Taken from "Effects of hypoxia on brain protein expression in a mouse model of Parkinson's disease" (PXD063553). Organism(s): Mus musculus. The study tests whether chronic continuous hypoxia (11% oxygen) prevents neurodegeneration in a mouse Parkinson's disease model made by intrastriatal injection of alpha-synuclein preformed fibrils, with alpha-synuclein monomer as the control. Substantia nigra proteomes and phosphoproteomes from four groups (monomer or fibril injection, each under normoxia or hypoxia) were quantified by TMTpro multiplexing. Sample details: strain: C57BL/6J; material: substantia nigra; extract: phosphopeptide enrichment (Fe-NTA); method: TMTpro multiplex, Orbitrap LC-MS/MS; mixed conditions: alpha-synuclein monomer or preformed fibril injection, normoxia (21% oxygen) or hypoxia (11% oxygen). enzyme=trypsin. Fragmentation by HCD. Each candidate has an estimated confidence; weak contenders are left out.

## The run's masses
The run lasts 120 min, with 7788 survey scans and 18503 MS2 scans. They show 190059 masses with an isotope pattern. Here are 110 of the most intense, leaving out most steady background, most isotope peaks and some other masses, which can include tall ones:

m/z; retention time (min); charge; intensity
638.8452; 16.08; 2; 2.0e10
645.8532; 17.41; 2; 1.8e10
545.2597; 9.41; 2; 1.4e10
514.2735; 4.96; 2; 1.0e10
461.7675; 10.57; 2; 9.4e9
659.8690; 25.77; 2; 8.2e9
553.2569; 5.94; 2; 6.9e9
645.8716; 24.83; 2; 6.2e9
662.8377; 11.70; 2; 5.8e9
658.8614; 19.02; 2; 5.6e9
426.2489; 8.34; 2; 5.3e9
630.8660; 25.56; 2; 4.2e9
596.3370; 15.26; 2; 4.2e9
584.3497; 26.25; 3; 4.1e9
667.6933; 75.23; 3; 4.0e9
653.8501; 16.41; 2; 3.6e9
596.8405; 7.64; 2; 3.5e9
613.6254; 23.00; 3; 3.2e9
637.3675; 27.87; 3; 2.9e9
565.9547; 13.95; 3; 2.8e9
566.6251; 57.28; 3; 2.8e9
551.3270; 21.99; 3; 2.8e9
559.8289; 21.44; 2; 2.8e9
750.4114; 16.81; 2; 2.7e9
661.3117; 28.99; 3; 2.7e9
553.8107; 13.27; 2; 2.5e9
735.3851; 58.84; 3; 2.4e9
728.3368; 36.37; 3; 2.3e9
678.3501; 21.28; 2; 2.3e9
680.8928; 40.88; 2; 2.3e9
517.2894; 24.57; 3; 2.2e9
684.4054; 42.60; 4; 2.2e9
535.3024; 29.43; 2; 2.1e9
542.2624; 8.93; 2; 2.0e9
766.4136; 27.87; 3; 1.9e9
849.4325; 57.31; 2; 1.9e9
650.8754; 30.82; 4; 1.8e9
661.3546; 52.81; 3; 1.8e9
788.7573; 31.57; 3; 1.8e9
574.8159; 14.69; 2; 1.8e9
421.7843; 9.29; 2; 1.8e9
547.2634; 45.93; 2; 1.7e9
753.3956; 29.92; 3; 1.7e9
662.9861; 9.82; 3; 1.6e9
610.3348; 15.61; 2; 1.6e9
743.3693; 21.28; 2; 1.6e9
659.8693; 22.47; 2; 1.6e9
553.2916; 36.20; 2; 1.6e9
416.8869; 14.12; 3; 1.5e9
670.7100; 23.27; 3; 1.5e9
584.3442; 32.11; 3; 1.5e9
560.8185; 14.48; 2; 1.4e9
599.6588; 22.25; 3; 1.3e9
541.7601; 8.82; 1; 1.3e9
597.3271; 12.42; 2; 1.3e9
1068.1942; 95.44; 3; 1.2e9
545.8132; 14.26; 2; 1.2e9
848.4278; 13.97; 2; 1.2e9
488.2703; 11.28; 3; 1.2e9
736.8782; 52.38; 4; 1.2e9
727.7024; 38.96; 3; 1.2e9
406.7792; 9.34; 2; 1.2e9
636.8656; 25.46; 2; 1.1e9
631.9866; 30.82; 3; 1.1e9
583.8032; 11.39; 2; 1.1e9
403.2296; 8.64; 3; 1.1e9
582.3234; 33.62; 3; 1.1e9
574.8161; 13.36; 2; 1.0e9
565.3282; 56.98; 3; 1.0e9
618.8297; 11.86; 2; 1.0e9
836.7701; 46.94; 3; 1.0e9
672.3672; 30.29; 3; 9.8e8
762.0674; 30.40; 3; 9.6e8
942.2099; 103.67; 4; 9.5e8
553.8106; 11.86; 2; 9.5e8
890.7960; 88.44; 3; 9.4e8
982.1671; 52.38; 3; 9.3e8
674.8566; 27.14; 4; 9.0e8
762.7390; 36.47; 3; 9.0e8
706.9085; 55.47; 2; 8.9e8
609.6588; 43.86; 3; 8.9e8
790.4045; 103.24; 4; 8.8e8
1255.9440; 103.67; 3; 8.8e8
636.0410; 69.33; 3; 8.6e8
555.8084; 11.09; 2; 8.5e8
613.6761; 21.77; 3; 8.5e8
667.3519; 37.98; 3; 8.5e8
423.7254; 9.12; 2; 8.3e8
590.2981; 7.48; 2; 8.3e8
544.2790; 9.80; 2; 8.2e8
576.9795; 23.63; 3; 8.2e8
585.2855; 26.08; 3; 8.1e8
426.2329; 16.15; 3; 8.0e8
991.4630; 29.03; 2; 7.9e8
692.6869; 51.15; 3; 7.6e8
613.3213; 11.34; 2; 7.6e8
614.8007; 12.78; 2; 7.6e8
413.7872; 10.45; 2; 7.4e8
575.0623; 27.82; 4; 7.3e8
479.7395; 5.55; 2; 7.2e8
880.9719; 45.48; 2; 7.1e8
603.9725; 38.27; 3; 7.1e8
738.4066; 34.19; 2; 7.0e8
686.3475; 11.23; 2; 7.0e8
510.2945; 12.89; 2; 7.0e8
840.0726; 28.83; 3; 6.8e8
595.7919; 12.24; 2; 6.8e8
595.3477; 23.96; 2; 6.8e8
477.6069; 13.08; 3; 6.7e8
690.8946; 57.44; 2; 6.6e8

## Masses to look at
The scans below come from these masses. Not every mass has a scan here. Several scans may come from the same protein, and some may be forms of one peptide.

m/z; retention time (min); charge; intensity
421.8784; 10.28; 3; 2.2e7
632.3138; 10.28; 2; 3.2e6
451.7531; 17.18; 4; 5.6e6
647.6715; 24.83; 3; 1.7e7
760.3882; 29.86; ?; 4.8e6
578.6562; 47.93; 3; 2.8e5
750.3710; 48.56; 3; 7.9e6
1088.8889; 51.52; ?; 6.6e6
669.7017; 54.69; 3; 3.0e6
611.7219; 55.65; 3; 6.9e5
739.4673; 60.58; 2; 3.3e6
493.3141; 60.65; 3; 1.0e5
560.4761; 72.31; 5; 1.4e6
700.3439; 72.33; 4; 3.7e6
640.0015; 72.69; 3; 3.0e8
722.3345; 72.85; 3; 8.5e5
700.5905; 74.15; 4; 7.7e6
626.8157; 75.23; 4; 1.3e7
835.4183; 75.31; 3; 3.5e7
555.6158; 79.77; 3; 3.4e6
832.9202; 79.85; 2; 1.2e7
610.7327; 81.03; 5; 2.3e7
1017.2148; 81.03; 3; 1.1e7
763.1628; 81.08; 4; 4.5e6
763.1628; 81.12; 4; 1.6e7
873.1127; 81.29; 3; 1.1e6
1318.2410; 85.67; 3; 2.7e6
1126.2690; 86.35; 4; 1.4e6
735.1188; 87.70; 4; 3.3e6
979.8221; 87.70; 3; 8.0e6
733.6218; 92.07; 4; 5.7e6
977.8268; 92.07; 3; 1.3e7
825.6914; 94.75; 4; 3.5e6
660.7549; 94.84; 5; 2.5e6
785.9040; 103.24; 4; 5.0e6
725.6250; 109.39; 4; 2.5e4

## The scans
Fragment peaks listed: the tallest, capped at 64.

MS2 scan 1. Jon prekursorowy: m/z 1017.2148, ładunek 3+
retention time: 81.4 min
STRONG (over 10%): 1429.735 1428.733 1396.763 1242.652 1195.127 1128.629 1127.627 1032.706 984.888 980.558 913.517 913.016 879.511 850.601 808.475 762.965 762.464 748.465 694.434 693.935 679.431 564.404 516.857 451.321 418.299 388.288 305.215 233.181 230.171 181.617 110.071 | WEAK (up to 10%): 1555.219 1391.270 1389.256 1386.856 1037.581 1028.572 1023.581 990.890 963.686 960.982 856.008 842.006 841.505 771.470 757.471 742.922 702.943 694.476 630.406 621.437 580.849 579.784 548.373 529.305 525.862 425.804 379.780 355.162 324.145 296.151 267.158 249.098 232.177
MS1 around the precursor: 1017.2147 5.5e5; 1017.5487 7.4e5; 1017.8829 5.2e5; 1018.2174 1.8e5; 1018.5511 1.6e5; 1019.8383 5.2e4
Shortlist:
1. [+304.2071]-LK[+304.2071]IS[+79.9663]PEQHWDFTAEDLK[+304.2071], 0.99
What each peak is: immonium H = 110.071; intact tag = 305.215; int PEQ = 355.162; b_1+ = 418.299; b_2++ = 425.804; y_1+ = 451.321; b_4-H3PO4++ = 516.857; y_2+ = 564.404; y_3+ = 679.431; b_7-H3PO4++ = 693.935; b_7-H3PO4++ 13C = 694.434; b_7++ = 742.922; b_8-H3PO4++ = 762.464; b_8-H3PO4++ 13C = 762.965; y_4+ = 808.475; b_2+ = 850.601; y_5+ = 879.511; b_10-H3PO4++ = 913.016; b_10-H3PO4++ 13C = 913.517; b_3+ = 963.686; y_6+ = 980.558; b_4-H3PO4+ = 1032.706; y_7+ = 1127.627; y_7+ 13C = 1128.629; y_8+ = 1242.652; b_7-H3PO4+ = 1386.856; y_9+ = 1428.733; y_9+ 13C = 1429.735

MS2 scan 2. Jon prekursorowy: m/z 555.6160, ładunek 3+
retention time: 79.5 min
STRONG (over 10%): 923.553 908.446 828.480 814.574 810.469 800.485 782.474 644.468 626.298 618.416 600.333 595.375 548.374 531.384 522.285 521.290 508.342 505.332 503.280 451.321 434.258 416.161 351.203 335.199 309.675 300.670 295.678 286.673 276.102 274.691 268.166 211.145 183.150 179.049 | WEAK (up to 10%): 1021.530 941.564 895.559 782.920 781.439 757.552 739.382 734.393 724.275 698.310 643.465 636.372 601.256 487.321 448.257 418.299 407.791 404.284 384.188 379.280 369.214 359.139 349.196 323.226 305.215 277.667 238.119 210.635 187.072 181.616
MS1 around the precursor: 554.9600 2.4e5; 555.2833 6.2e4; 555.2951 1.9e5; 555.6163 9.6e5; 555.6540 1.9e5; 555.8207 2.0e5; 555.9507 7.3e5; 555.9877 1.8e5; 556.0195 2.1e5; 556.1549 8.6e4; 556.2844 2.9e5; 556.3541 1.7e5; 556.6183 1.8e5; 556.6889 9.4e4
Shortlist:
1. [+304.2071]-ES[+79.9663]PPLLPLGTPC[+57.0215], 0.70
2. [+304.2071]-ESPPLLPLGT[+79.9663]PC[+57.0215], 0.30
What each peak is for the first candidate: y_1+ = 179.049; int PLG = 268.166; y_2+ = 276.102; intact tag = 305.215; y_3-H2O+ = 359.139; int PLGT = 369.214; y_4-H2O+ = 416.161; b_1+ = 434.258; b_2-H3PO4+ = 503.280; b_3-H3PO4+ = 600.333; b_2+ = 601.256; y_6-H2O+ = 626.298; b_3+ = 698.310; y_7-H2O+ = 739.382; b_5-H3PO4+ = 810.469; b_5+ = 908.446; b_6-H3PO4+ = 923.553; b_6+ = 1021.530

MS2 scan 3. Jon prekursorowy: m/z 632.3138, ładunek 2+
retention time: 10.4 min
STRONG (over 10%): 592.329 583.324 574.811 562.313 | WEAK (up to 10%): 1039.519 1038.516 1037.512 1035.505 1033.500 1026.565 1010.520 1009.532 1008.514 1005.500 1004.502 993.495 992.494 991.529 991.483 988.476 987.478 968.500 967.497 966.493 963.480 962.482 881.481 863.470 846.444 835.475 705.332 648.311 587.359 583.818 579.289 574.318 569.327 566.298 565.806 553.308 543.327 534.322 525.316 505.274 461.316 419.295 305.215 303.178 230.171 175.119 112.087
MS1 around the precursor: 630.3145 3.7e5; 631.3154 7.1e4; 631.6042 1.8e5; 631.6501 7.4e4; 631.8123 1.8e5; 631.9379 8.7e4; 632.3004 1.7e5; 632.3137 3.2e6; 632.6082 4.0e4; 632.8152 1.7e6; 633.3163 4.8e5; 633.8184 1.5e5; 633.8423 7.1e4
Shortlist:
1. [+304.2071]-RGS[+79.9663]FEAGR, 0.99
What each peak is: immonium R-NH3 = 112.087; y_1+ = 175.119; y_3+ = 303.178; intact tag = 305.215; b_1+ = 461.316; y_5+ = 579.289; prec-H3PO4++ = 583.324; b_3-H3PO4+ = 587.359; y_6-H3PO4+ = 648.311; y_7-H3PO4+ = 705.332; b_5-H3PO4+ = 863.470; b_7-H3PO4+ = 991.529

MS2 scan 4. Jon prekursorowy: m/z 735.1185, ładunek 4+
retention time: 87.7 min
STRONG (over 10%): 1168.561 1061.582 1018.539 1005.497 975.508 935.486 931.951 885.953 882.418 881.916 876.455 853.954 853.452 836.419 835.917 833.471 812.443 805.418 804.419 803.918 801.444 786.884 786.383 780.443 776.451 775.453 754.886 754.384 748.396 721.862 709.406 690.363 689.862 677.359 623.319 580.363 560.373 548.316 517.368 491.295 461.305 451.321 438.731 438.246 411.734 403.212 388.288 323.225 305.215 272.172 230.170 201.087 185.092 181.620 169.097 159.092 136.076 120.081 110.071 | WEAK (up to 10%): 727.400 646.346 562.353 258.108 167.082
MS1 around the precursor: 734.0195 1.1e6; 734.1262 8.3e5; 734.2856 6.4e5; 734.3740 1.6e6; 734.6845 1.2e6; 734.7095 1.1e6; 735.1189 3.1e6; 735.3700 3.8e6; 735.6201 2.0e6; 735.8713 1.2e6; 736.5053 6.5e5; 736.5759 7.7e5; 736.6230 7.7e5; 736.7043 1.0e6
Shortlist:
1. [+304.2071]-WGEAGAEYVVESTGVFTTM[+15.9949]EK[+304.2071] plus a sodium ion in place of a proton (+21.982 Da), site not determined, 0.90
What each peak is: immonium F = 120.081; immonium Y = 136.076; immonium W = 159.092; int EA = 201.087; int GEA = 258.108; intact tag = 305.215; y_1+ = 451.321; b_1+ = 491.295; b_2+ = 548.316; y_2-H2O+ = 562.353; y_2+ = 580.363; b_3+ = 677.359; y_3+ = 727.400; b_4+ = 748.396; y_11-CH4SO++ = 754.384; y_11-CH4SO++ 13C = 754.886; y_11++ = 786.383; y_11++ 13C = 786.884; y_12-CH4SO++ = 803.918; y_12-CH4SO++ 13C = 804.419; b_5+ = 805.418; y_12++ = 835.917; y_12++ 13C = 836.419; b_6+ = 876.455; b_7+ = 1005.497; b_8+ = 1168.561

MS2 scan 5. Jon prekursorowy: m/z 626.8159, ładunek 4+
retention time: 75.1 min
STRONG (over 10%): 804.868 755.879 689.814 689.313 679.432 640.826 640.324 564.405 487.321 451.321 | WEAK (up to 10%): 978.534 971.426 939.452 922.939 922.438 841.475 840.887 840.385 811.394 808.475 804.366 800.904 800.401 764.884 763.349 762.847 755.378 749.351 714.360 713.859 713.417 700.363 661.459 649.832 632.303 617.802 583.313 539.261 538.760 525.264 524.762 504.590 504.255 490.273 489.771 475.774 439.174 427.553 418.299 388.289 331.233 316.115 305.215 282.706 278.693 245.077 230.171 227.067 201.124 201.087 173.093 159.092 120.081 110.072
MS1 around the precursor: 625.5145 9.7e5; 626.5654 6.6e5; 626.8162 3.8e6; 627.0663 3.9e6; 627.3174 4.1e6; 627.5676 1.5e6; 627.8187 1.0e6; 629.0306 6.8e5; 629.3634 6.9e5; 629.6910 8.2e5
Compared with scan 1, this peptide measures about 545.39 Da lighter. The peaks in common include scan 1's b_1+, y_1+, y_2+, y_3+ and y_4+.
Shortlist:
1. [+304.2071]-IS[+79.9663]PEQHWDFTAEDLK[+304.2071], 0.99
What each peak is: immonium H = 110.072; immonium F = 120.081; immonium W = 159.092; int TA = 173.093; int AE = 201.087; int ED-H2O = 227.067; int ED = 245.077; y_2++ = 282.706; intact tag = 305.215; int AED = 316.115; b_1+ = 418.299; int HWD = 439.174; y_1+ = 451.321; b_2-H3PO4+ = 487.321; b_6-H3PO4++ = 489.771; b_6-H3PO4++ 13C = 490.273; b_6++ = 538.760; b_6++ 13C = 539.261; y_2+ = 564.405; b_8-H3PO4++ = 640.324; y_3+ = 679.432; b_8++ = 689.313; b_8++ 13C = 689.814; b_4-H3PO4+ = 713.417; b_9-H3PO4++ = 713.859; b_9++ = 762.847; b_10-H2O++ = 804.366; y_4+ = 808.475; b_4+ = 811.394; b_5-H3PO4+ = 841.475; b_5+ = 939.452; b_6-H3PO4+ = 978.534

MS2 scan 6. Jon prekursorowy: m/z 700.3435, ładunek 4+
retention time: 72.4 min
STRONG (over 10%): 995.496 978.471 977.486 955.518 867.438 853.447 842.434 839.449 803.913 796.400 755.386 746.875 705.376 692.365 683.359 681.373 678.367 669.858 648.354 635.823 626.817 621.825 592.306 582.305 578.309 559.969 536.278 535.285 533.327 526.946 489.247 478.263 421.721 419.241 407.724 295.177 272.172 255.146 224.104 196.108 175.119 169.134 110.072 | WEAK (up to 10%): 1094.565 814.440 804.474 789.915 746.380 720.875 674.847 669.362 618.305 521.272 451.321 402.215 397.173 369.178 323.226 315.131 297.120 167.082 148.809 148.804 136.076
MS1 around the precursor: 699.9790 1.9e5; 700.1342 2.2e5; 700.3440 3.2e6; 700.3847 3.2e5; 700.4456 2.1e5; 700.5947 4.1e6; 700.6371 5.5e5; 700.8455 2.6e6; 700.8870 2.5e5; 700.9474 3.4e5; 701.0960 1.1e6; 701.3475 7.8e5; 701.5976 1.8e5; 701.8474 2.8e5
Shortlist:
1. [+304.2071]-LDDGHLNNSLGS[+79.9663]PVQADVYFPR, 0.98
What each peak is: immonium H = 110.072; immonium Y = 136.076; y_1+ = 175.119; y_2-NH3+ = 255.146; y_2+ = 272.172; int QAD = 315.131; y_3-NH3+ = 402.215; y_3+ = 419.241; b_5++ = 421.721; b_6++ = 478.263; y_8-H2O++ = 489.247; b_2+ = 533.327; b_7++ = 535.285; y_4+ = 582.305; b_8++ = 592.306; b_9-H2O++ = 626.817; b_9++ = 635.823; b_3+ = 648.354; y_5+ = 681.373; b_10-H2O++ = 683.359; b_10++ = 692.365; b_4+ = 705.376; b_11++ = 720.875; b_12-H3PO4++ = 755.386; y_6+ = 796.400; b_13-H3PO4++ = 803.913; a_5+ = 814.440; b_5+ = 842.434; b_14-H3PO4++ = 853.447; y_7+ = 867.438; b_6+ = 955.518; y_8-H2O+ = 977.486; y_8-NH3+ = 978.471; y_8+ = 995.496; y_9+ = 1094.565

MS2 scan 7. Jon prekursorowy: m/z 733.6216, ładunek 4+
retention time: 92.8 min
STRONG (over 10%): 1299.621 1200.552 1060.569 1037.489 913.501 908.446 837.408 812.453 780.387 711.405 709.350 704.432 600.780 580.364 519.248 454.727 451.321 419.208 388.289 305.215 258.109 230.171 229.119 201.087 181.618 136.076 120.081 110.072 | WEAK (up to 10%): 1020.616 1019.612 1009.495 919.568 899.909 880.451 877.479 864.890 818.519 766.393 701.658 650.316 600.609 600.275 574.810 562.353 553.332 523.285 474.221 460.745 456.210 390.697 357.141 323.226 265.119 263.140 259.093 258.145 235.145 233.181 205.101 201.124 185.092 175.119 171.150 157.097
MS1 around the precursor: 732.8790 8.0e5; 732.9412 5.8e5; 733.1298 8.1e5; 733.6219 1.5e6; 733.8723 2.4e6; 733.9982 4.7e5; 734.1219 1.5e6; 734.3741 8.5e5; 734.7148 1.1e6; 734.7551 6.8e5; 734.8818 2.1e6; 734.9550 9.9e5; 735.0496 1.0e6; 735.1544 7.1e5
Shortlist:
1. [+304.2071]-W[+31.9898]GEAGAEYVVESTGVFTTMEK[+304.2071], 0.90
What each peak is: immonium F = 120.081; immonium Y = 136.076; int GV = 157.097; int EA = 201.087; int VE-CO = 201.124; int VE = 229.119; int YV-CO = 235.145; int GEA = 258.109; int TGV = 258.145; int YV = 263.140; intact tag = 305.215; y_1+ = 451.321; b_1+ = 523.285; y_2-H2O+ = 562.353; y_2+ = 580.364; b_3+ = 709.350; y_3+ = 711.405; b_4+ = 780.387; y_4+ = 812.453; b_5+ = 837.408; a_6+ = 880.451; b_6+ = 908.446; y_5+ = 913.501; a_7+ = 1009.495; b_7+ = 1037.489; y_6+ = 1060.569; b_8+ = 1200.552; b_9+ = 1299.621

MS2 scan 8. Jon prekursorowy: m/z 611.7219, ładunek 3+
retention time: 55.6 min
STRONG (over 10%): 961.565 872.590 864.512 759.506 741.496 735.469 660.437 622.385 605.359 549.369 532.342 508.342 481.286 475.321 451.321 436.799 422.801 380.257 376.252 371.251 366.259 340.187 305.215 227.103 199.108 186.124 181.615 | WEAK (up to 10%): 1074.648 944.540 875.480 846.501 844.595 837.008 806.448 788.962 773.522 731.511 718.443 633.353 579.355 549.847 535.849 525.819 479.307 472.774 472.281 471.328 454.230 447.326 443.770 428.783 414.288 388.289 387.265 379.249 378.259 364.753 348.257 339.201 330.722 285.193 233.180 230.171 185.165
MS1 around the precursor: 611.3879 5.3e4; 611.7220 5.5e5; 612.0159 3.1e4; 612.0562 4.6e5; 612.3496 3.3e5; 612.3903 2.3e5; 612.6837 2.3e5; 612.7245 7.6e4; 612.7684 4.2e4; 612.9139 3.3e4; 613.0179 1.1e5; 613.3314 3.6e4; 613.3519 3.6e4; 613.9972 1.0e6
Shortlist:
1. AVGK[+304.2071]VIPELNGK[+304.2071], 0.99
What each peak is: int PE-CO = 199.108; int PE = 227.103; intact tag = 305.215; b_4++ = 330.722; int IPE = 340.187; b_5-H2O++ = 371.251; b_5++ = 380.257; b_6++ = 436.799; y_1+ = 451.321; int PELN = 454.230; y_6-H2O++ = 472.281; y_6-NH3++ = 472.774; y_6++ = 481.286; y_2+ = 508.342; b_8++ = 549.847; y_3-NH3+ = 605.359; y_3+ = 622.385; b_4+ = 660.437; y_4-NH3+ = 718.443; a_5+ = 731.511; y_4+ = 735.469; b_5-H2O+ = 741.496; b_5+ = 759.506; a_6+ = 844.595; y_5-H2O+ = 846.501; y_5+ = 864.512; b_6+ = 872.590; y_6-NH3+ = 944.540; y_6+ = 961.565; y_7+ = 1074.648

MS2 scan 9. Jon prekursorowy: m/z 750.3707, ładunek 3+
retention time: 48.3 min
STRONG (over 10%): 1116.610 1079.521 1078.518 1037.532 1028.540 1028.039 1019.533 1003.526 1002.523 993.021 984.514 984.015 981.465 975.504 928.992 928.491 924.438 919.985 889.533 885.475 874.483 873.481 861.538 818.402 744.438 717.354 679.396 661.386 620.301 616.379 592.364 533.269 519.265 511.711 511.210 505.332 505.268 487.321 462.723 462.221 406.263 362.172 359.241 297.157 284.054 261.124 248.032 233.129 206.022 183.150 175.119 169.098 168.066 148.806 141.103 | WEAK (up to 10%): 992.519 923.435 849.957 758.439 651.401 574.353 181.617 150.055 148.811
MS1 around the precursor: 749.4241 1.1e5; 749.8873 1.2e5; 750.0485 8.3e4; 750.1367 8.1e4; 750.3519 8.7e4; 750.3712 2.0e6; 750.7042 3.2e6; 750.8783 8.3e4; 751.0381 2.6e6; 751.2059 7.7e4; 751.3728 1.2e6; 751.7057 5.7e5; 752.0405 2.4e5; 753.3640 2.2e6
Shortlist: none found

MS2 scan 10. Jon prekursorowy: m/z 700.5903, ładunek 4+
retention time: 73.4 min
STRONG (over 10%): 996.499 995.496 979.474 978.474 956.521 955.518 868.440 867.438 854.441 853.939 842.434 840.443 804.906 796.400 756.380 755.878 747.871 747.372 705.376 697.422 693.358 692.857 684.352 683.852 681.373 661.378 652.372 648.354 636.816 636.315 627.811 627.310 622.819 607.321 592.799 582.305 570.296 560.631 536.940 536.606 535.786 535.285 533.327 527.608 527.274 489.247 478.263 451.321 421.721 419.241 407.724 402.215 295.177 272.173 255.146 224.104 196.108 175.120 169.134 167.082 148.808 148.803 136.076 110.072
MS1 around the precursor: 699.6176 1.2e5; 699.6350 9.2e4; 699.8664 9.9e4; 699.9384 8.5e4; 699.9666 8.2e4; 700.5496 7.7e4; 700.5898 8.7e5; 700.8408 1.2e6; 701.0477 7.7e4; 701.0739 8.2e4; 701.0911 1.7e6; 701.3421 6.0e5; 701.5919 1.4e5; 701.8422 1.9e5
Against scan 6, the neutral mass is about 0.99 Da heavier. Recurring here: scan 6's y_1+, y_2+, y_3+, y_4+, y_5+, y_6+, y_7+ and y_8+. Shifted by that mass, divided by the ion's charge: that scan's b_8++ to 592.799.
Shortlist:
1. [+304.2071]-LDDGHLNN[+0.9840]S[+79.9663]LGSPVQADVYFPR, 0.75
2. [+304.2071]-LDDGHLN[+0.9840]NS[+79.9663]LGSPVQADVYFPR, 0.15
What each peak is for the first candidate: immonium H = 110.072; immonium Y = 136.076; y_1+ = 175.120; y_2-NH3+ = 255.146; y_2+ = 272.173; y_3-NH3+ = 402.215; y_3+ = 419.241; b_5++ = 421.721; b_6++ = 478.263; y_8-H2O++ = 489.247; b_2+ = 533.327; b_7++ = 535.285; b_7++ 13C = 535.786; y_4+ = 582.305; b_8++ = 592.799; b_9-H3PO4++ = 627.310; b_9-H3PO4++ 13C = 627.811; b_3+ = 648.354; y_5+ = 681.373; b_10-H3PO4++ = 683.852; b_10-H3PO4++ 13C = 684.352; b_4+ = 705.376; b_12-H3PO4++ = 755.878; b_12-H3PO4++ 13C = 756.380; y_6+ = 796.400; b_5+ = 842.434; b_14-H3PO4++ = 853.939; b_14-H3PO4++ 13C = 854.441; y_7+ = 867.438; y_7+ 13C = 868.440; b_6+ = 955.518; b_6+ 13C = 956.521; y_8-NH3+ = 978.474; y_8-NH3+ 13C = 979.474; y_8+ = 995.496; y_8+ 13C = 996.499

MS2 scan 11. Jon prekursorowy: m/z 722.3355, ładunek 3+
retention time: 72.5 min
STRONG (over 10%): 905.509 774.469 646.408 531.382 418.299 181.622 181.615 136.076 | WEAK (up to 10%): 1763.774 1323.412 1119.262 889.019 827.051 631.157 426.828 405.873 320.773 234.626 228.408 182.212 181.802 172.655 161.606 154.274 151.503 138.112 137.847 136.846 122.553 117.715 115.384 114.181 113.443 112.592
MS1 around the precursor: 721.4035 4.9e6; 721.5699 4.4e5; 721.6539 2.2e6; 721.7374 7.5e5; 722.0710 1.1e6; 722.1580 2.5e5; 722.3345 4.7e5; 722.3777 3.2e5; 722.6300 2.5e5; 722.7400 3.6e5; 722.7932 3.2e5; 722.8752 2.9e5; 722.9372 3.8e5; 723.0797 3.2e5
Shortlist:
1. [+304.2071]-ILDQMPATPSS[+79.9663]PM[+15.9949]YVD, 0.50
2. [+304.2071]-ILDQMPAT[+79.9663]PSSPM[+15.9949]YVD, 0.25
3. [+304.2071]-ILDQMPATPS[+79.9663]SPM[+15.9949]YVD, 0.10
What each peak is for the first candidate: immonium Y = 136.076; b_1+ = 418.299; b_2+ = 531.382; b_3+ = 646.408; b_4+ = 774.469; b_5+ = 905.509

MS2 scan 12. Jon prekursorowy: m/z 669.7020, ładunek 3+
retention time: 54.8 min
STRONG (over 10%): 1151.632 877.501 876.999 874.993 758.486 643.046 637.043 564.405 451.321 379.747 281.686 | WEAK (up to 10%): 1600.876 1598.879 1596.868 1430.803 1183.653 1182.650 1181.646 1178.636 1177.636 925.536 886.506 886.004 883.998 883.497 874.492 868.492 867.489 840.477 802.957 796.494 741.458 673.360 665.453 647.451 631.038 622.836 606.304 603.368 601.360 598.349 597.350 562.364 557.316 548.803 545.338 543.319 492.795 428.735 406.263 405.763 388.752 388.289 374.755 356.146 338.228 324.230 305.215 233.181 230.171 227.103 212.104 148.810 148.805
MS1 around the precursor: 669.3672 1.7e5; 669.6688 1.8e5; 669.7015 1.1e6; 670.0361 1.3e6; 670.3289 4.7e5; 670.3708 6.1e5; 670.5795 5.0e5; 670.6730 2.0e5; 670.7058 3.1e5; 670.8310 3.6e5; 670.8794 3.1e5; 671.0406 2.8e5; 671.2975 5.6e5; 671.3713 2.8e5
Shortlist:
1. [+304.2071]-TRIT[+79.9663]PEEMTLK[+304.2071], 0.99
What each peak is: int PE = 227.103; b_2++ = 281.686; intact tag = 305.215; b_3++ = 338.228; int PEE = 356.146; b_4-H3PO4++ = 379.747; b_1+ = 406.263; b_4++ = 428.735; y_1+ = 451.321; b_6-H3PO4++ = 492.795; b_2-NH3+ = 545.338; b_7-H3PO4++ = 557.316; b_2+ = 562.364; y_2+ = 564.405; b_7++ = 606.304; b_8-H3PO4++ = 622.836; prec-H3PO4+++ = 637.043; a_3+ = 647.451; y_3+ = 665.453; b_9-H3PO4++ = 673.360; b_4-H3PO4+ = 758.486; y_4+ = 796.494; y_5+ = 925.536; y_7+ = 1151.632

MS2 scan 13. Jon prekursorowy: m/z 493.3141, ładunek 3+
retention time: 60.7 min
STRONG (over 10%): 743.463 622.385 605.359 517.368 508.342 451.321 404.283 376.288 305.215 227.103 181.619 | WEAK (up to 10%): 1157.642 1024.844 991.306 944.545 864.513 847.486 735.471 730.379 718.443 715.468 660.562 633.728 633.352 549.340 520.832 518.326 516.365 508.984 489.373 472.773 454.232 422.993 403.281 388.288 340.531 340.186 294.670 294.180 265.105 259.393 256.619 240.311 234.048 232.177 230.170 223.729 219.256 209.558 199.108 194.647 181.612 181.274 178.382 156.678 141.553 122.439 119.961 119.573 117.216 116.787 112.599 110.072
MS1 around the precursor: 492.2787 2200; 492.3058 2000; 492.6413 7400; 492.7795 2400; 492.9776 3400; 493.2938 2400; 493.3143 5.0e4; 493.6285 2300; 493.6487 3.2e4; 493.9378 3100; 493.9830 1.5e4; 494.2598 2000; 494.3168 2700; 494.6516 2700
Compared with scan 8, the neutral mass is about 355.22 Da lighter. Recurring here: scan 8's y_1+, y_2+, y_3+, y_4+ and y_5+. Shifted by that mass: scan 8's b_5+ to 404.283 (b_1+ here), b_6+ to 517.368 (b_2+ here).
Shortlist:
1. [+304.2071]-VIPELNGK[+304.2071], 0.99
What each peak is: int PE-CO = 199.108; int PE = 227.103; intact tag = 305.215; int IPE = 340.186; a_1+ = 376.288; b_1+ = 404.283; y_1+ = 451.321; int PELN = 454.232; y_6-NH3++ = 472.773; a_2+ = 489.373; y_2+ = 508.342; b_2+ = 517.368; y_3-NH3+ = 605.359; y_3+ = 622.385; a_4+ = 715.468; y_4-NH3+ = 718.443; y_4+ = 735.471; b_4+ = 743.463; y_5-NH3+ = 847.486; y_5+ = 864.513; y_6-NH3+ = 944.545

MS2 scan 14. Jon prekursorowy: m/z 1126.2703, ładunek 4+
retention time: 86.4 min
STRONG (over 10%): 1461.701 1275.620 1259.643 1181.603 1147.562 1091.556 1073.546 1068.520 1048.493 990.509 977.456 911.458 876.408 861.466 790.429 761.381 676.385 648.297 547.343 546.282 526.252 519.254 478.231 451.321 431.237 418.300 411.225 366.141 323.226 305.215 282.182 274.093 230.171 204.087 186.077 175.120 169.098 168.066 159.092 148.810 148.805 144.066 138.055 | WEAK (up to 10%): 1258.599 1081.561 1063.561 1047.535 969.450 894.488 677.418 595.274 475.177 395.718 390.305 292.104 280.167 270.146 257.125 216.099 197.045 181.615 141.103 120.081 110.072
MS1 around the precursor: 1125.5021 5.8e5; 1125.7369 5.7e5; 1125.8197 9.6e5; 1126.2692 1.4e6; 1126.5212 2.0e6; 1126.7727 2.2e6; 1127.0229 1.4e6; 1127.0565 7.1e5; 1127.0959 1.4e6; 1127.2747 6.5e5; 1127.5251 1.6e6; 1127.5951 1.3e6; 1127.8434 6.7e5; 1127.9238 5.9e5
Shortlist:
1. [+304.2071]-IEENAETPALEDSLSS[+79.9663]PLESQQQC[+57.0215]WQVATDIENTER, 0.55
2. [+304.2071]-IEENAETPALEDS[+79.9663]LSSPLESQQQC[+57.0215]WQVATDIENTER, 0.15
3. [+304.2071]-IEENAETPALEDSLS[+79.9663]SPLESQQQC[+57.0215]WQVATDIENTER, 0.15
4. [+304.2071]-IEENAETPALEDSLSSPLES[+79.9663]QQQC[+57.0215]WQVATDIENTER, 0.15
What each peak is for the first candidate: int PA-CO = 141.103; immonium W = 159.092; int PA = 169.098; y_1+ = 175.120; int SQ = 216.099; int QQ = 257.125; int TPA = 270.146; int PAL = 282.182; intact tag = 305.215; a_1+ = 390.305; int PALE = 411.225; b_1+ = 418.300; int QC[+57.0215]W = 475.177; y_4+ = 519.254; int PALED = 526.252; b_2+ = 547.343; y_5+ = 648.297; b_3+ = 676.385; y_6+ = 761.381; b_4+ = 790.429; b_5+ = 861.466; y_7+ = 876.408; y_8+ = 977.456; b_6+ = 990.509; y_9+ = 1048.493; a_7+ = 1063.561; b_7-H2O+ = 1073.546; b_7+ = 1091.556; y_10+ = 1147.562; y_11-NH3+ = 1258.599; b_9+ = 1259.643; y_11+ = 1275.620; y_12+ = 1461.701

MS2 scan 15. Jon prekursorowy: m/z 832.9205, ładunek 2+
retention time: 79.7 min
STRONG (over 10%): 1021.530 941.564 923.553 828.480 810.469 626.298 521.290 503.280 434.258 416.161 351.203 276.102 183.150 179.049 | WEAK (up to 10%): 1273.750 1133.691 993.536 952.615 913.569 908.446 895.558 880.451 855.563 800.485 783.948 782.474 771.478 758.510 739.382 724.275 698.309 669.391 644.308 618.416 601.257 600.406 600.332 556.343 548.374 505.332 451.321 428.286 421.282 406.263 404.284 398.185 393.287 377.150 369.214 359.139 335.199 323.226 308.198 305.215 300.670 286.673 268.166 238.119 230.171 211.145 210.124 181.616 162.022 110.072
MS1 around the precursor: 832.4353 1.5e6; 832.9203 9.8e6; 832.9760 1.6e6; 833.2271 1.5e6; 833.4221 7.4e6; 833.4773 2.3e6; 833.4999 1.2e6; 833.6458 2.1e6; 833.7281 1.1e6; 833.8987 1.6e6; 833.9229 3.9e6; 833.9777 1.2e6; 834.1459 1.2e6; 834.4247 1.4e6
Shortlist:
1. [+304.2071]-ES[+79.9663]PPLLPLGTPC[+57.0215], 0.99
What each peak is: y_1+ = 179.049; int PL-CO = 183.150; int PL = 211.145; int PLG = 268.166; y_2+ = 276.102; intact tag = 305.215; int PPL = 308.198; y_3-H2O+ = 359.139; int PLGT = 369.214; y_3+ = 377.150; a_1+ = 406.263; y_4-H2O+ = 416.161; int PPLL = 421.282; b_1+ = 434.258; b_2-H3PO4+ = 503.280; b_3-H3PO4+ = 600.332; b_2+ = 601.257; y_6-H2O+ = 626.298; y_6+ = 644.308; b_3+ = 698.309; y_7-H2O+ = 739.382; b_5-H3PO4+ = 810.469; a_5+ = 880.451; b_5+ = 908.446; b_6-H3PO4+ = 923.553; a_6+ = 993.536; b_6+ = 1021.530; b_8-H3PO4+ = 1133.691

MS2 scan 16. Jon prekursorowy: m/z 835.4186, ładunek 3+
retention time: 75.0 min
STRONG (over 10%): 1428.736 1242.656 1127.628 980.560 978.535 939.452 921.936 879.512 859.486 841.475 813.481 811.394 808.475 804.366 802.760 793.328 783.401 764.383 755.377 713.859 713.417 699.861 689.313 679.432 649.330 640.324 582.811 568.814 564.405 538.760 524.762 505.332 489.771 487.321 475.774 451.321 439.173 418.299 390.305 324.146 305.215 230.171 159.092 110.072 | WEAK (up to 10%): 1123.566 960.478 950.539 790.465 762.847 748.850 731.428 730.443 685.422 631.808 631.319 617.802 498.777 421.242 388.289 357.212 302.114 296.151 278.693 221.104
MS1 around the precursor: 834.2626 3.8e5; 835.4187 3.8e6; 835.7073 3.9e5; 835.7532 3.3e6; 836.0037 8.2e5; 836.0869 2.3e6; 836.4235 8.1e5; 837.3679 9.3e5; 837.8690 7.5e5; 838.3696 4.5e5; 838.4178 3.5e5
Same neutral mass as scan 5, at another charge and at about the same time. Shared peaks include that scan's b_5+, b_6++, b_8++, b_9++, y_1+, y_2+, y_3+ and y_4+.
Shortlist:
1. [+304.2071]-IS[+79.9663]PEQHWDFTAEDLK[+304.2071], 0.99
What each peak is: immonium H = 110.072; immonium W = 159.092; int HW-CO = 296.151; int WD = 302.114; intact tag = 305.215; int HW = 324.146; a_1+ = 390.305; b_1+ = 418.299; int HWD = 439.173; y_1+ = 451.321; b_2-H3PO4+ = 487.321; b_6-H3PO4++ = 489.771; b_6++ = 538.760; y_2+ = 564.405; b_7-H3PO4++ = 582.811; b_8-H3PO4++ = 640.324; y_3+ = 679.432; b_8++ = 689.313; b_4-H3PO4+ = 713.417; b_9-H3PO4++ = 713.859; b_9++ = 762.847; b_10-H3PO4++ = 764.383; y_10++ = 783.401; y_4-H2O+ = 790.465; int PEQHWD = 793.328; prec-H3PO4+++ = 802.760; b_10-H2O++ = 804.366; y_4+ = 808.475; b_4+ = 811.394; b_5-H3PO4+ = 841.475; y_5+ = 879.512; b_13-H3PO4++ = 921.936; b_5+ = 939.452; y_13++ = 960.478; b_6-H3PO4+ = 978.535; y_6+ = 980.560; y_7+ = 1127.628; y_8+ = 1242.656; y_9+ = 1428.736

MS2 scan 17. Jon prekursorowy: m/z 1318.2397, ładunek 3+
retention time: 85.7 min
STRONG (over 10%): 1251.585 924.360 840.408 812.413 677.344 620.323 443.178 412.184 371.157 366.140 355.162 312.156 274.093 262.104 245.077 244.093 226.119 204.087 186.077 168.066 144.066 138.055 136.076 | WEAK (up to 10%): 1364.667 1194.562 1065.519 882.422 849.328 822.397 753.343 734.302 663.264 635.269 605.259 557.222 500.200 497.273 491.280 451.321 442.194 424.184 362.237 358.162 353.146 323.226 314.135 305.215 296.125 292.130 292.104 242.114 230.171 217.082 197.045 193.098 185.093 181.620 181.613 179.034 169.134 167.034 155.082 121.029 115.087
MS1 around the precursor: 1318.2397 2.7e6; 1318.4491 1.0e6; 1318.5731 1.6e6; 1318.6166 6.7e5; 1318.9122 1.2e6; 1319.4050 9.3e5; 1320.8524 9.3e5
Shortlist: unidentified

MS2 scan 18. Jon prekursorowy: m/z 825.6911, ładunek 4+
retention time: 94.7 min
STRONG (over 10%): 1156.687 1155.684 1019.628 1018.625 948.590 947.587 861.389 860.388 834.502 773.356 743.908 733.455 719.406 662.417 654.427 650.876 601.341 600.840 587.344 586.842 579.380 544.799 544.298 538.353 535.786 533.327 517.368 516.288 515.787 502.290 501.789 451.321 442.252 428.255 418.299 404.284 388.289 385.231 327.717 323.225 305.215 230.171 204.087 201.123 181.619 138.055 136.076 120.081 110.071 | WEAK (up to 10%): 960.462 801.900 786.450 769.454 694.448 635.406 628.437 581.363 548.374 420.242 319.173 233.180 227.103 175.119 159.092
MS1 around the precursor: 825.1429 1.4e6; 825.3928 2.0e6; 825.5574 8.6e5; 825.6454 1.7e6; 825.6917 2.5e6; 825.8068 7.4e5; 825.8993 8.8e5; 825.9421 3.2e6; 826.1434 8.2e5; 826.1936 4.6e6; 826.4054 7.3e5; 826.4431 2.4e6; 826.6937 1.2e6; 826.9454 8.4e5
Shortlist:
1. [+304.2071]-VIHDNFGIVEGLM[+15.9949]TTVHAITAT[+79.9663]QK[+304.2071], 0.98
What each peak is: immonium H = 110.071; immonium F = 120.081; int TV = 201.123; intact tag = 305.215; b_3++ = 327.717; b_4++ = 385.231; b_1+ = 404.284; b_5++ = 442.252; y_1+ = 451.321; b_6++ = 515.787; b_6++ 13C = 516.288; b_2+ = 517.368; b_7-NH3++ = 535.786; b_7++ = 544.298; b_7++ 13C = 544.799; y_2+ = 579.380; b_8++ = 600.840; b_3+ = 654.427; y_3-H3PO4+ = 662.417; y_4-H3PO4+ = 733.455; b_4+ = 769.454; y_5-H3PO4+ = 834.502; y_6-H3PO4+ = 947.587; y_6-H3PO4+ 13C = 948.590; y_7-H3PO4+ = 1018.625; y_7-H3PO4+ 13C = 1019.628; y_8-H3PO4+ = 1155.684; y_8-H3PO4+ 13C = 1156.687

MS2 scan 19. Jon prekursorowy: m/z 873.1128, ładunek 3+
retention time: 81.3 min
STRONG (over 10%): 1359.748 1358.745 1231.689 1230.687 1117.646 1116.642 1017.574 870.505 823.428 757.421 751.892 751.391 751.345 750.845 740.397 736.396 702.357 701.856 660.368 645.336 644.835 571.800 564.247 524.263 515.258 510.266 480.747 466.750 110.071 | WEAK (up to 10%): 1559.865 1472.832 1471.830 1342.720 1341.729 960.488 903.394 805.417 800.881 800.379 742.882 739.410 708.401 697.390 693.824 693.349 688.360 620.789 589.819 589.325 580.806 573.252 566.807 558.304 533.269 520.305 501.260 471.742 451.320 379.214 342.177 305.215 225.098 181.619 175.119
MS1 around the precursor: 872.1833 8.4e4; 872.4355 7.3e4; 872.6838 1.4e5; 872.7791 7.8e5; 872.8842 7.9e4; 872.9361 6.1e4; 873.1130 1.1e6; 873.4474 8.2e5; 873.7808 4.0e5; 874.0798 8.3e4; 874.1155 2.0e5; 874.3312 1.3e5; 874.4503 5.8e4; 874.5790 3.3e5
Shortlist:
1. [+304.2071]-SQS[+79.9663]FSHSIQNVFLPPSSITR selected as M+1, 0.75
2. [+304.2071]-S[+79.9663]QSFSHSIQNVFLPPSSITR selected as M+1, 0.15
3. [+304.2071]-SQSFS[+79.9663]HSIQNVFLPPSSITR selected as M+1, 0.05
What each peak is for the first candidate: immonium H = 110.071; y_1+ = 175.119; int SH = 225.098; intact tag = 305.215; int QNV = 342.177; y_7++ = 379.214; b_6-H3PO4++ = 480.747; b_2+ = 520.305; b_7-H3PO4++ = 524.263; b_7-H2O++ = 564.247; b_7++ = 573.252; b_8-H3PO4++ = 580.806; b_3-H3PO4+ = 589.325; b_8-H2O++ = 620.789; b_9-H3PO4++ = 644.835; b_9-H3PO4++ 13C = 645.336; y_6+ = 660.368; b_9++ = 693.824; b_10-H3PO4++ = 701.856; b_10-H3PO4++ 13C = 702.357; b_4-H3PO4+ = 736.396; y_7-H2O+ = 739.410; y_7-NH3+ = 740.397; b_10++ = 750.845; b_10++ 13C = 751.345; b_11-H3PO4++ = 751.391; b_11-H3PO4++ 13C = 751.892; y_7+ = 757.421; b_11++ = 800.379; b_11++ 13C = 800.881; b_5-H3PO4+ = 823.428; y_8+ = 870.505; b_5-H2O+ = 903.394; b_6-H3PO4+ = 960.488; y_9+ = 1017.574; y_10+ = 1116.642; y_10+ 13C = 1117.646; y_11+ = 1230.687; y_11+ 13C = 1231.689; y_12-NH3+ = 1341.729; y_12+ = 1358.745; y_12+ 13C = 1359.748; y_13+ = 1471.830; y_13+ 13C = 1472.832

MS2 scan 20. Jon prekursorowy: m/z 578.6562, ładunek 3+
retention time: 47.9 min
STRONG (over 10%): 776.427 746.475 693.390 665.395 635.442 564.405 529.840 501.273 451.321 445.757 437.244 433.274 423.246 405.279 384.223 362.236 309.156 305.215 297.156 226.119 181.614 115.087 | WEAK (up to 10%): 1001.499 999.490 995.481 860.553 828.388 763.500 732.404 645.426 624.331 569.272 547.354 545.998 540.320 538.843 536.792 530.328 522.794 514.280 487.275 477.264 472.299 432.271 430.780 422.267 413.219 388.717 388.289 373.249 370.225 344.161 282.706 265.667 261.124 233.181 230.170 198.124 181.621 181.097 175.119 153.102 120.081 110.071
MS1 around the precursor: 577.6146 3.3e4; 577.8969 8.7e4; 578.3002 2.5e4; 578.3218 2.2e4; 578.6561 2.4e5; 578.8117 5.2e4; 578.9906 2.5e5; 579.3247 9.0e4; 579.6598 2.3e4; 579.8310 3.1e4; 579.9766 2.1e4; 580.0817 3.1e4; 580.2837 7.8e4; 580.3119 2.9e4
Shortlist:
1. [+304.2071]-GAPYT[+79.9663]PQALK[+304.2071], 0.99
What each peak is: int PQ-CO = 198.124; int PQ = 226.119; int PY = 261.124; y_2++ = 282.706; int PQA = 297.156; intact tag = 305.215; b_1+ = 362.236; a_2+ = 405.279; y_5-NH3++ = 422.267; y_5++ = 430.780; b_2+ = 433.274; y_1+ = 451.321; y_6-H3PO4++ = 472.299; b_3+ = 530.328; prec-H3PO4+++ = 545.998; y_2+ = 564.405; y_3+ = 635.442; a_4+ = 665.395; b_4+ = 693.390; y_4-NH3+ = 746.475; y_4+ = 763.500; b_5-H3PO4+ = 776.427; y_5+ = 860.553

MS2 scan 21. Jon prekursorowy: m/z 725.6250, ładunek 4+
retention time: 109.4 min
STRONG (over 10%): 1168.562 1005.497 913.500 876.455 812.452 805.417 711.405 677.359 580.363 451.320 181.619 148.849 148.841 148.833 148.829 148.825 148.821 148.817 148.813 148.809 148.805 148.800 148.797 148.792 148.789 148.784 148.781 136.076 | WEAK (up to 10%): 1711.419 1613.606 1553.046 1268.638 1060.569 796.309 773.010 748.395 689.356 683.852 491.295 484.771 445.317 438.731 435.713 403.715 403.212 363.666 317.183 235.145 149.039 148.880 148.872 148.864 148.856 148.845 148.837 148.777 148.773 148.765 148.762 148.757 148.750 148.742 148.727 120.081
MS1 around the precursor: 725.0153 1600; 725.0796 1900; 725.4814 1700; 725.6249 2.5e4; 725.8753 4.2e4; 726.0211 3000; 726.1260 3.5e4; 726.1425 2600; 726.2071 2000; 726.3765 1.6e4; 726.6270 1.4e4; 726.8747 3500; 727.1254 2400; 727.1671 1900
Relative to scan 7, the neutral mass is about 31.99 Da lighter. Shared peaks include scan 7's y_1+, y_2+, y_3+, y_4+, y_5+ and y_6+. Shifted by that mass: that scan's b_1+ to 491.295, b_3+ to 677.359, b_4+ to 748.395, b_5+ to 805.417, b_6+ to 876.455.
Shortlist:
1. [+304.2071]-WGEAGAEYVVESTGVFTTMEK[+304.2071], 0.99
What each peak is: immonium F = 120.081; immonium Y = 136.076; y_1+ = 451.320; b_1+ = 491.295; y_2+ = 580.363; b_3+ = 677.359; y_3+ = 711.405; b_4+ = 748.395; b_5+ = 805.417; y_4+ = 812.452; b_6+ = 876.455; y_5+ = 913.500; b_7+ = 1005.497; y_6+ = 1060.569; b_8+ = 1168.562

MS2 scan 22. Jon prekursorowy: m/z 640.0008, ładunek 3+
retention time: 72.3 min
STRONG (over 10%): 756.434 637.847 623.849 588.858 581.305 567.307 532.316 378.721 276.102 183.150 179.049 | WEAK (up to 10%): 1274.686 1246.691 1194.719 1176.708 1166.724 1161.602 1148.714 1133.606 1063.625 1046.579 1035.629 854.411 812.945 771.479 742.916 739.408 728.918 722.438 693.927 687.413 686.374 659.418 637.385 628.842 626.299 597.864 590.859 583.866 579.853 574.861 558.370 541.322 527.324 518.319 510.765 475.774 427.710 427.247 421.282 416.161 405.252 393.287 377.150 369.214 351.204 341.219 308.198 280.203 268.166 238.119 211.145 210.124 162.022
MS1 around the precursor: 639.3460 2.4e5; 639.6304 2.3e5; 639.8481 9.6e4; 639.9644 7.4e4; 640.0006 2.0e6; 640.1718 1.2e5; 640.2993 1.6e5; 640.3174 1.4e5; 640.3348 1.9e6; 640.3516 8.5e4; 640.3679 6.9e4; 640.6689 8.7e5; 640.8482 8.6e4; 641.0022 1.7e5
Against scan 15, this peptide measures about 253.15 Da heavier. Recurring here: scan 15's y_1+, y_2+ and y_3+. Shifted by that mass: scan 15's b_1+ to 687.413 (b_3+ here), b_2+ to 854.411 (b_4+ here), b_5+ to 1161.602 (b_7+ here), b_6+ to 1274.686 (b_8+ here).
Shortlist:
1. [+304.2071]-PRES[+79.9663]PPLLPLGTPC[+57.0215], 0.99
What each peak is: y_1+ = 179.049; int PL-CO = 183.150; int PL = 211.145; int PLG = 268.166; y_2+ = 276.102; int PPL = 308.198; int PLGT = 369.214; y_3+ = 377.150; b_4-H3PO4++ = 378.721; y_4-H2O+ = 416.161; int PPLL = 421.282; b_5-H3PO4++ = 427.247; b_4++ = 427.710; b_6-H3PO4++ = 475.774; b_7-H3PO4++ = 532.316; b_2+ = 558.370; b_7++ = 581.305; b_8-H3PO4++ = 588.858; y_6-H2O+ = 626.299; b_8-H2O++ = 628.842; b_9-H3PO4++ = 637.385; b_8++ = 637.847; a_3+ = 659.418; b_9++ = 686.374; b_3+ = 687.413; b_10-H3PO4++ = 693.927; b_11-H3PO4++ = 722.438; b_10++ = 742.916; b_4-H3PO4+ = 756.434; b_12-H2O++ = 812.945; b_4+ = 854.411; y_10-H2O+ = 1046.579; b_7-H3PO4+ = 1063.625; y_11-H3PO4+ = 1133.606; b_7+ = 1161.602; b_8-H3PO4+ = 1176.708; a_8+ = 1246.691; b_8+ = 1274.686

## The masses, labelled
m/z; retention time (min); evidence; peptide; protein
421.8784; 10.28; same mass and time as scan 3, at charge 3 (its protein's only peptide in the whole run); [+304.2071]-RGS[+79.9663]FEAGR; Arln (rests on one peptide)
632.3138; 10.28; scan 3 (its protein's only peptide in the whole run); [+304.2071]-RGS[+79.9663]FEAGR; Arln (rests on one peptide)
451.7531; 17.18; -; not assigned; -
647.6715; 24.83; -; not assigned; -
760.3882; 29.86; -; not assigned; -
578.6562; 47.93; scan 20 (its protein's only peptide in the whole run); [+304.2071]-GAPYT[+79.9663]PQALK[+304.2071]; Plekho1 (rests on one peptide)
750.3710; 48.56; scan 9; not assigned; -
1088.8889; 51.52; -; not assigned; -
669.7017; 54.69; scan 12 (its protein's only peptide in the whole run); [+304.2071]-TRIT[+79.9663]PEEMTLK[+304.2071]; Ccser2 (rests on one peptide)
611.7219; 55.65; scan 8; AVGK[+304.2071]VIPELNGK[+304.2071]; Gapdh
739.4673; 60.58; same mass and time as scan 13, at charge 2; [+304.2071]-VIPELNGK[+304.2071]; Gapdh
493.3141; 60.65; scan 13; [+304.2071]-VIPELNGK[+304.2071]; Gapdh
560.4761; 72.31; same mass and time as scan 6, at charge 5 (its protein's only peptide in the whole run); [+304.2071]-LDDGHLNNSLGS[+79.9663]PVQADVYFPR; Lgalsl (rests on one peptide)
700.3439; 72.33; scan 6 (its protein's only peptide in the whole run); [+304.2071]-LDDGHLNNSLGS[+79.9663]PVQADVYFPR; Lgalsl (rests on one peptide)
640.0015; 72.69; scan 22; [+304.2071]-PRES[+79.9663]PPLLPLGTPC[+57.0215]; Gpr37l1
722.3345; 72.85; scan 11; [+304.2071]-ILDQMPATPSS[+79.9663]PM[+15.9949]YVD (site uncertain); Map2k4
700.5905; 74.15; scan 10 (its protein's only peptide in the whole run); [+304.2071]-LDDGHLNN[+0.9840]S[+79.9663]LGSPVQADVYFPR (uncertain); Lgalsl (rests on one peptide)
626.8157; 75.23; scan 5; [+304.2071]-IS[+79.9663]PEQHWDFTAEDLK[+304.2071]; Map2k4
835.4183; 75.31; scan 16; [+304.2071]-IS[+79.9663]PEQHWDFTAEDLK[+304.2071]; Map2k4
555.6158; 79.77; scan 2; [+304.2071]-ES[+79.9663]PPLLPLGTPC[+57.0215] (site uncertain); Gpr37l1
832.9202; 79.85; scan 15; [+304.2071]-ES[+79.9663]PPLLPLGTPC[+57.0215]; Gpr37l1
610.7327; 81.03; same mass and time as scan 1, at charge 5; [+304.2071]-LK[+304.2071]IS[+79.9663]PEQHWDFTAEDLK[+304.2071]; Map2k4
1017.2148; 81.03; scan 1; [+304.2071]-LK[+304.2071]IS[+79.9663]PEQHWDFTAEDLK[+304.2071]; Map2k4
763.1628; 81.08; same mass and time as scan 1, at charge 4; [+304.2071]-LK[+304.2071]IS[+79.9663]PEQHWDFTAEDLK[+304.2071]; Map2k4
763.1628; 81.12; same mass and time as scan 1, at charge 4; [+304.2071]-LK[+304.2071]IS[+79.9663]PEQHWDFTAEDLK[+304.2071]; Map2k4
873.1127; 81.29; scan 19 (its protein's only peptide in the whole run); [+304.2071]-SQS[+79.9663]FSHSIQNVFLPPSSITR selected as M+1 (site uncertain); Ccser2 (rests on one peptide)
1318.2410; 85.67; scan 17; not assigned; -
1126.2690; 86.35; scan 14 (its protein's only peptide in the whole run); [+304.2071]-IEENAETPALEDSLSS[+79.9663]PLESQQQC[+57.0215]WQVATDIENTER (site uncertain); Rgs7bp (rests on one peptide)
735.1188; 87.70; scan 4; [+304.2071]-WGEAGAEYVVESTGVFTTM[+15.9949]EK[+304.2071] with a sodium ion in place of a proton (+21.982 Da) (unlocalised); Gapdh
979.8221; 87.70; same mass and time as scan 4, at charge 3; [+304.2071]-WGEAGAEYVVESTGVFTTM[+15.9949]EK[+304.2071] with a sodium ion in place of a proton (+21.982 Da) (unlocalised); Gapdh
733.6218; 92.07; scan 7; [+304.2071]-W[+31.9898]GEAGAEYVVESTGVFTTMEK[+304.2071]; Gapdh
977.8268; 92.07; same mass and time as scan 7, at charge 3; [+304.2071]-W[+31.9898]GEAGAEYVVESTGVFTTMEK[+304.2071]; Gapdh
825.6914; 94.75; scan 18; [+304.2071]-VIHDNFGIVEGLM[+15.9949]TTVHAITAT[+79.9663]QK[+304.2071]; Gapdh
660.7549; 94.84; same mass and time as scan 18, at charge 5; [+304.2071]-VIHDNFGIVEGLM[+15.9949]TTVHAITAT[+79.9663]QK[+304.2071]; Gapdh
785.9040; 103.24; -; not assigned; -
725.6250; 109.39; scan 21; [+304.2071]-WGEAGAEYVVESTGVFTTMEK[+304.2071]; Gapdh

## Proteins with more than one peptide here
- Scans 1, 5, 11 and 16: 3 peptides of Dual specificity mitogen-activated protein kinase kinase 4 (Map2k4, P47809). These scans cover residues 85-101 and 382-397 of its 397 residues.
- Scans 2, 15 and 22: 2 peptides of G-protein coupled receptor 37-like 1 (Gpr37l1, Q99JG2). These scans cover residues 468-481 of its 481 residues.
- Scans 4, 7, 8, 13, 18 and 21: 4 peptides of Glyceraldehyde-3-phosphate dehydrogenase (Gapdh, P16858). These scans cover residues 85-105, 161-184 and 214-225 of its 333 residues.
- Scans 12 and 19: 2 peptides of Serine-rich coiled-coil domain-containing protein 2 (Ccser2, Q3UHI0). These scans cover residues 220-239 and 426-436 of its 833 residues.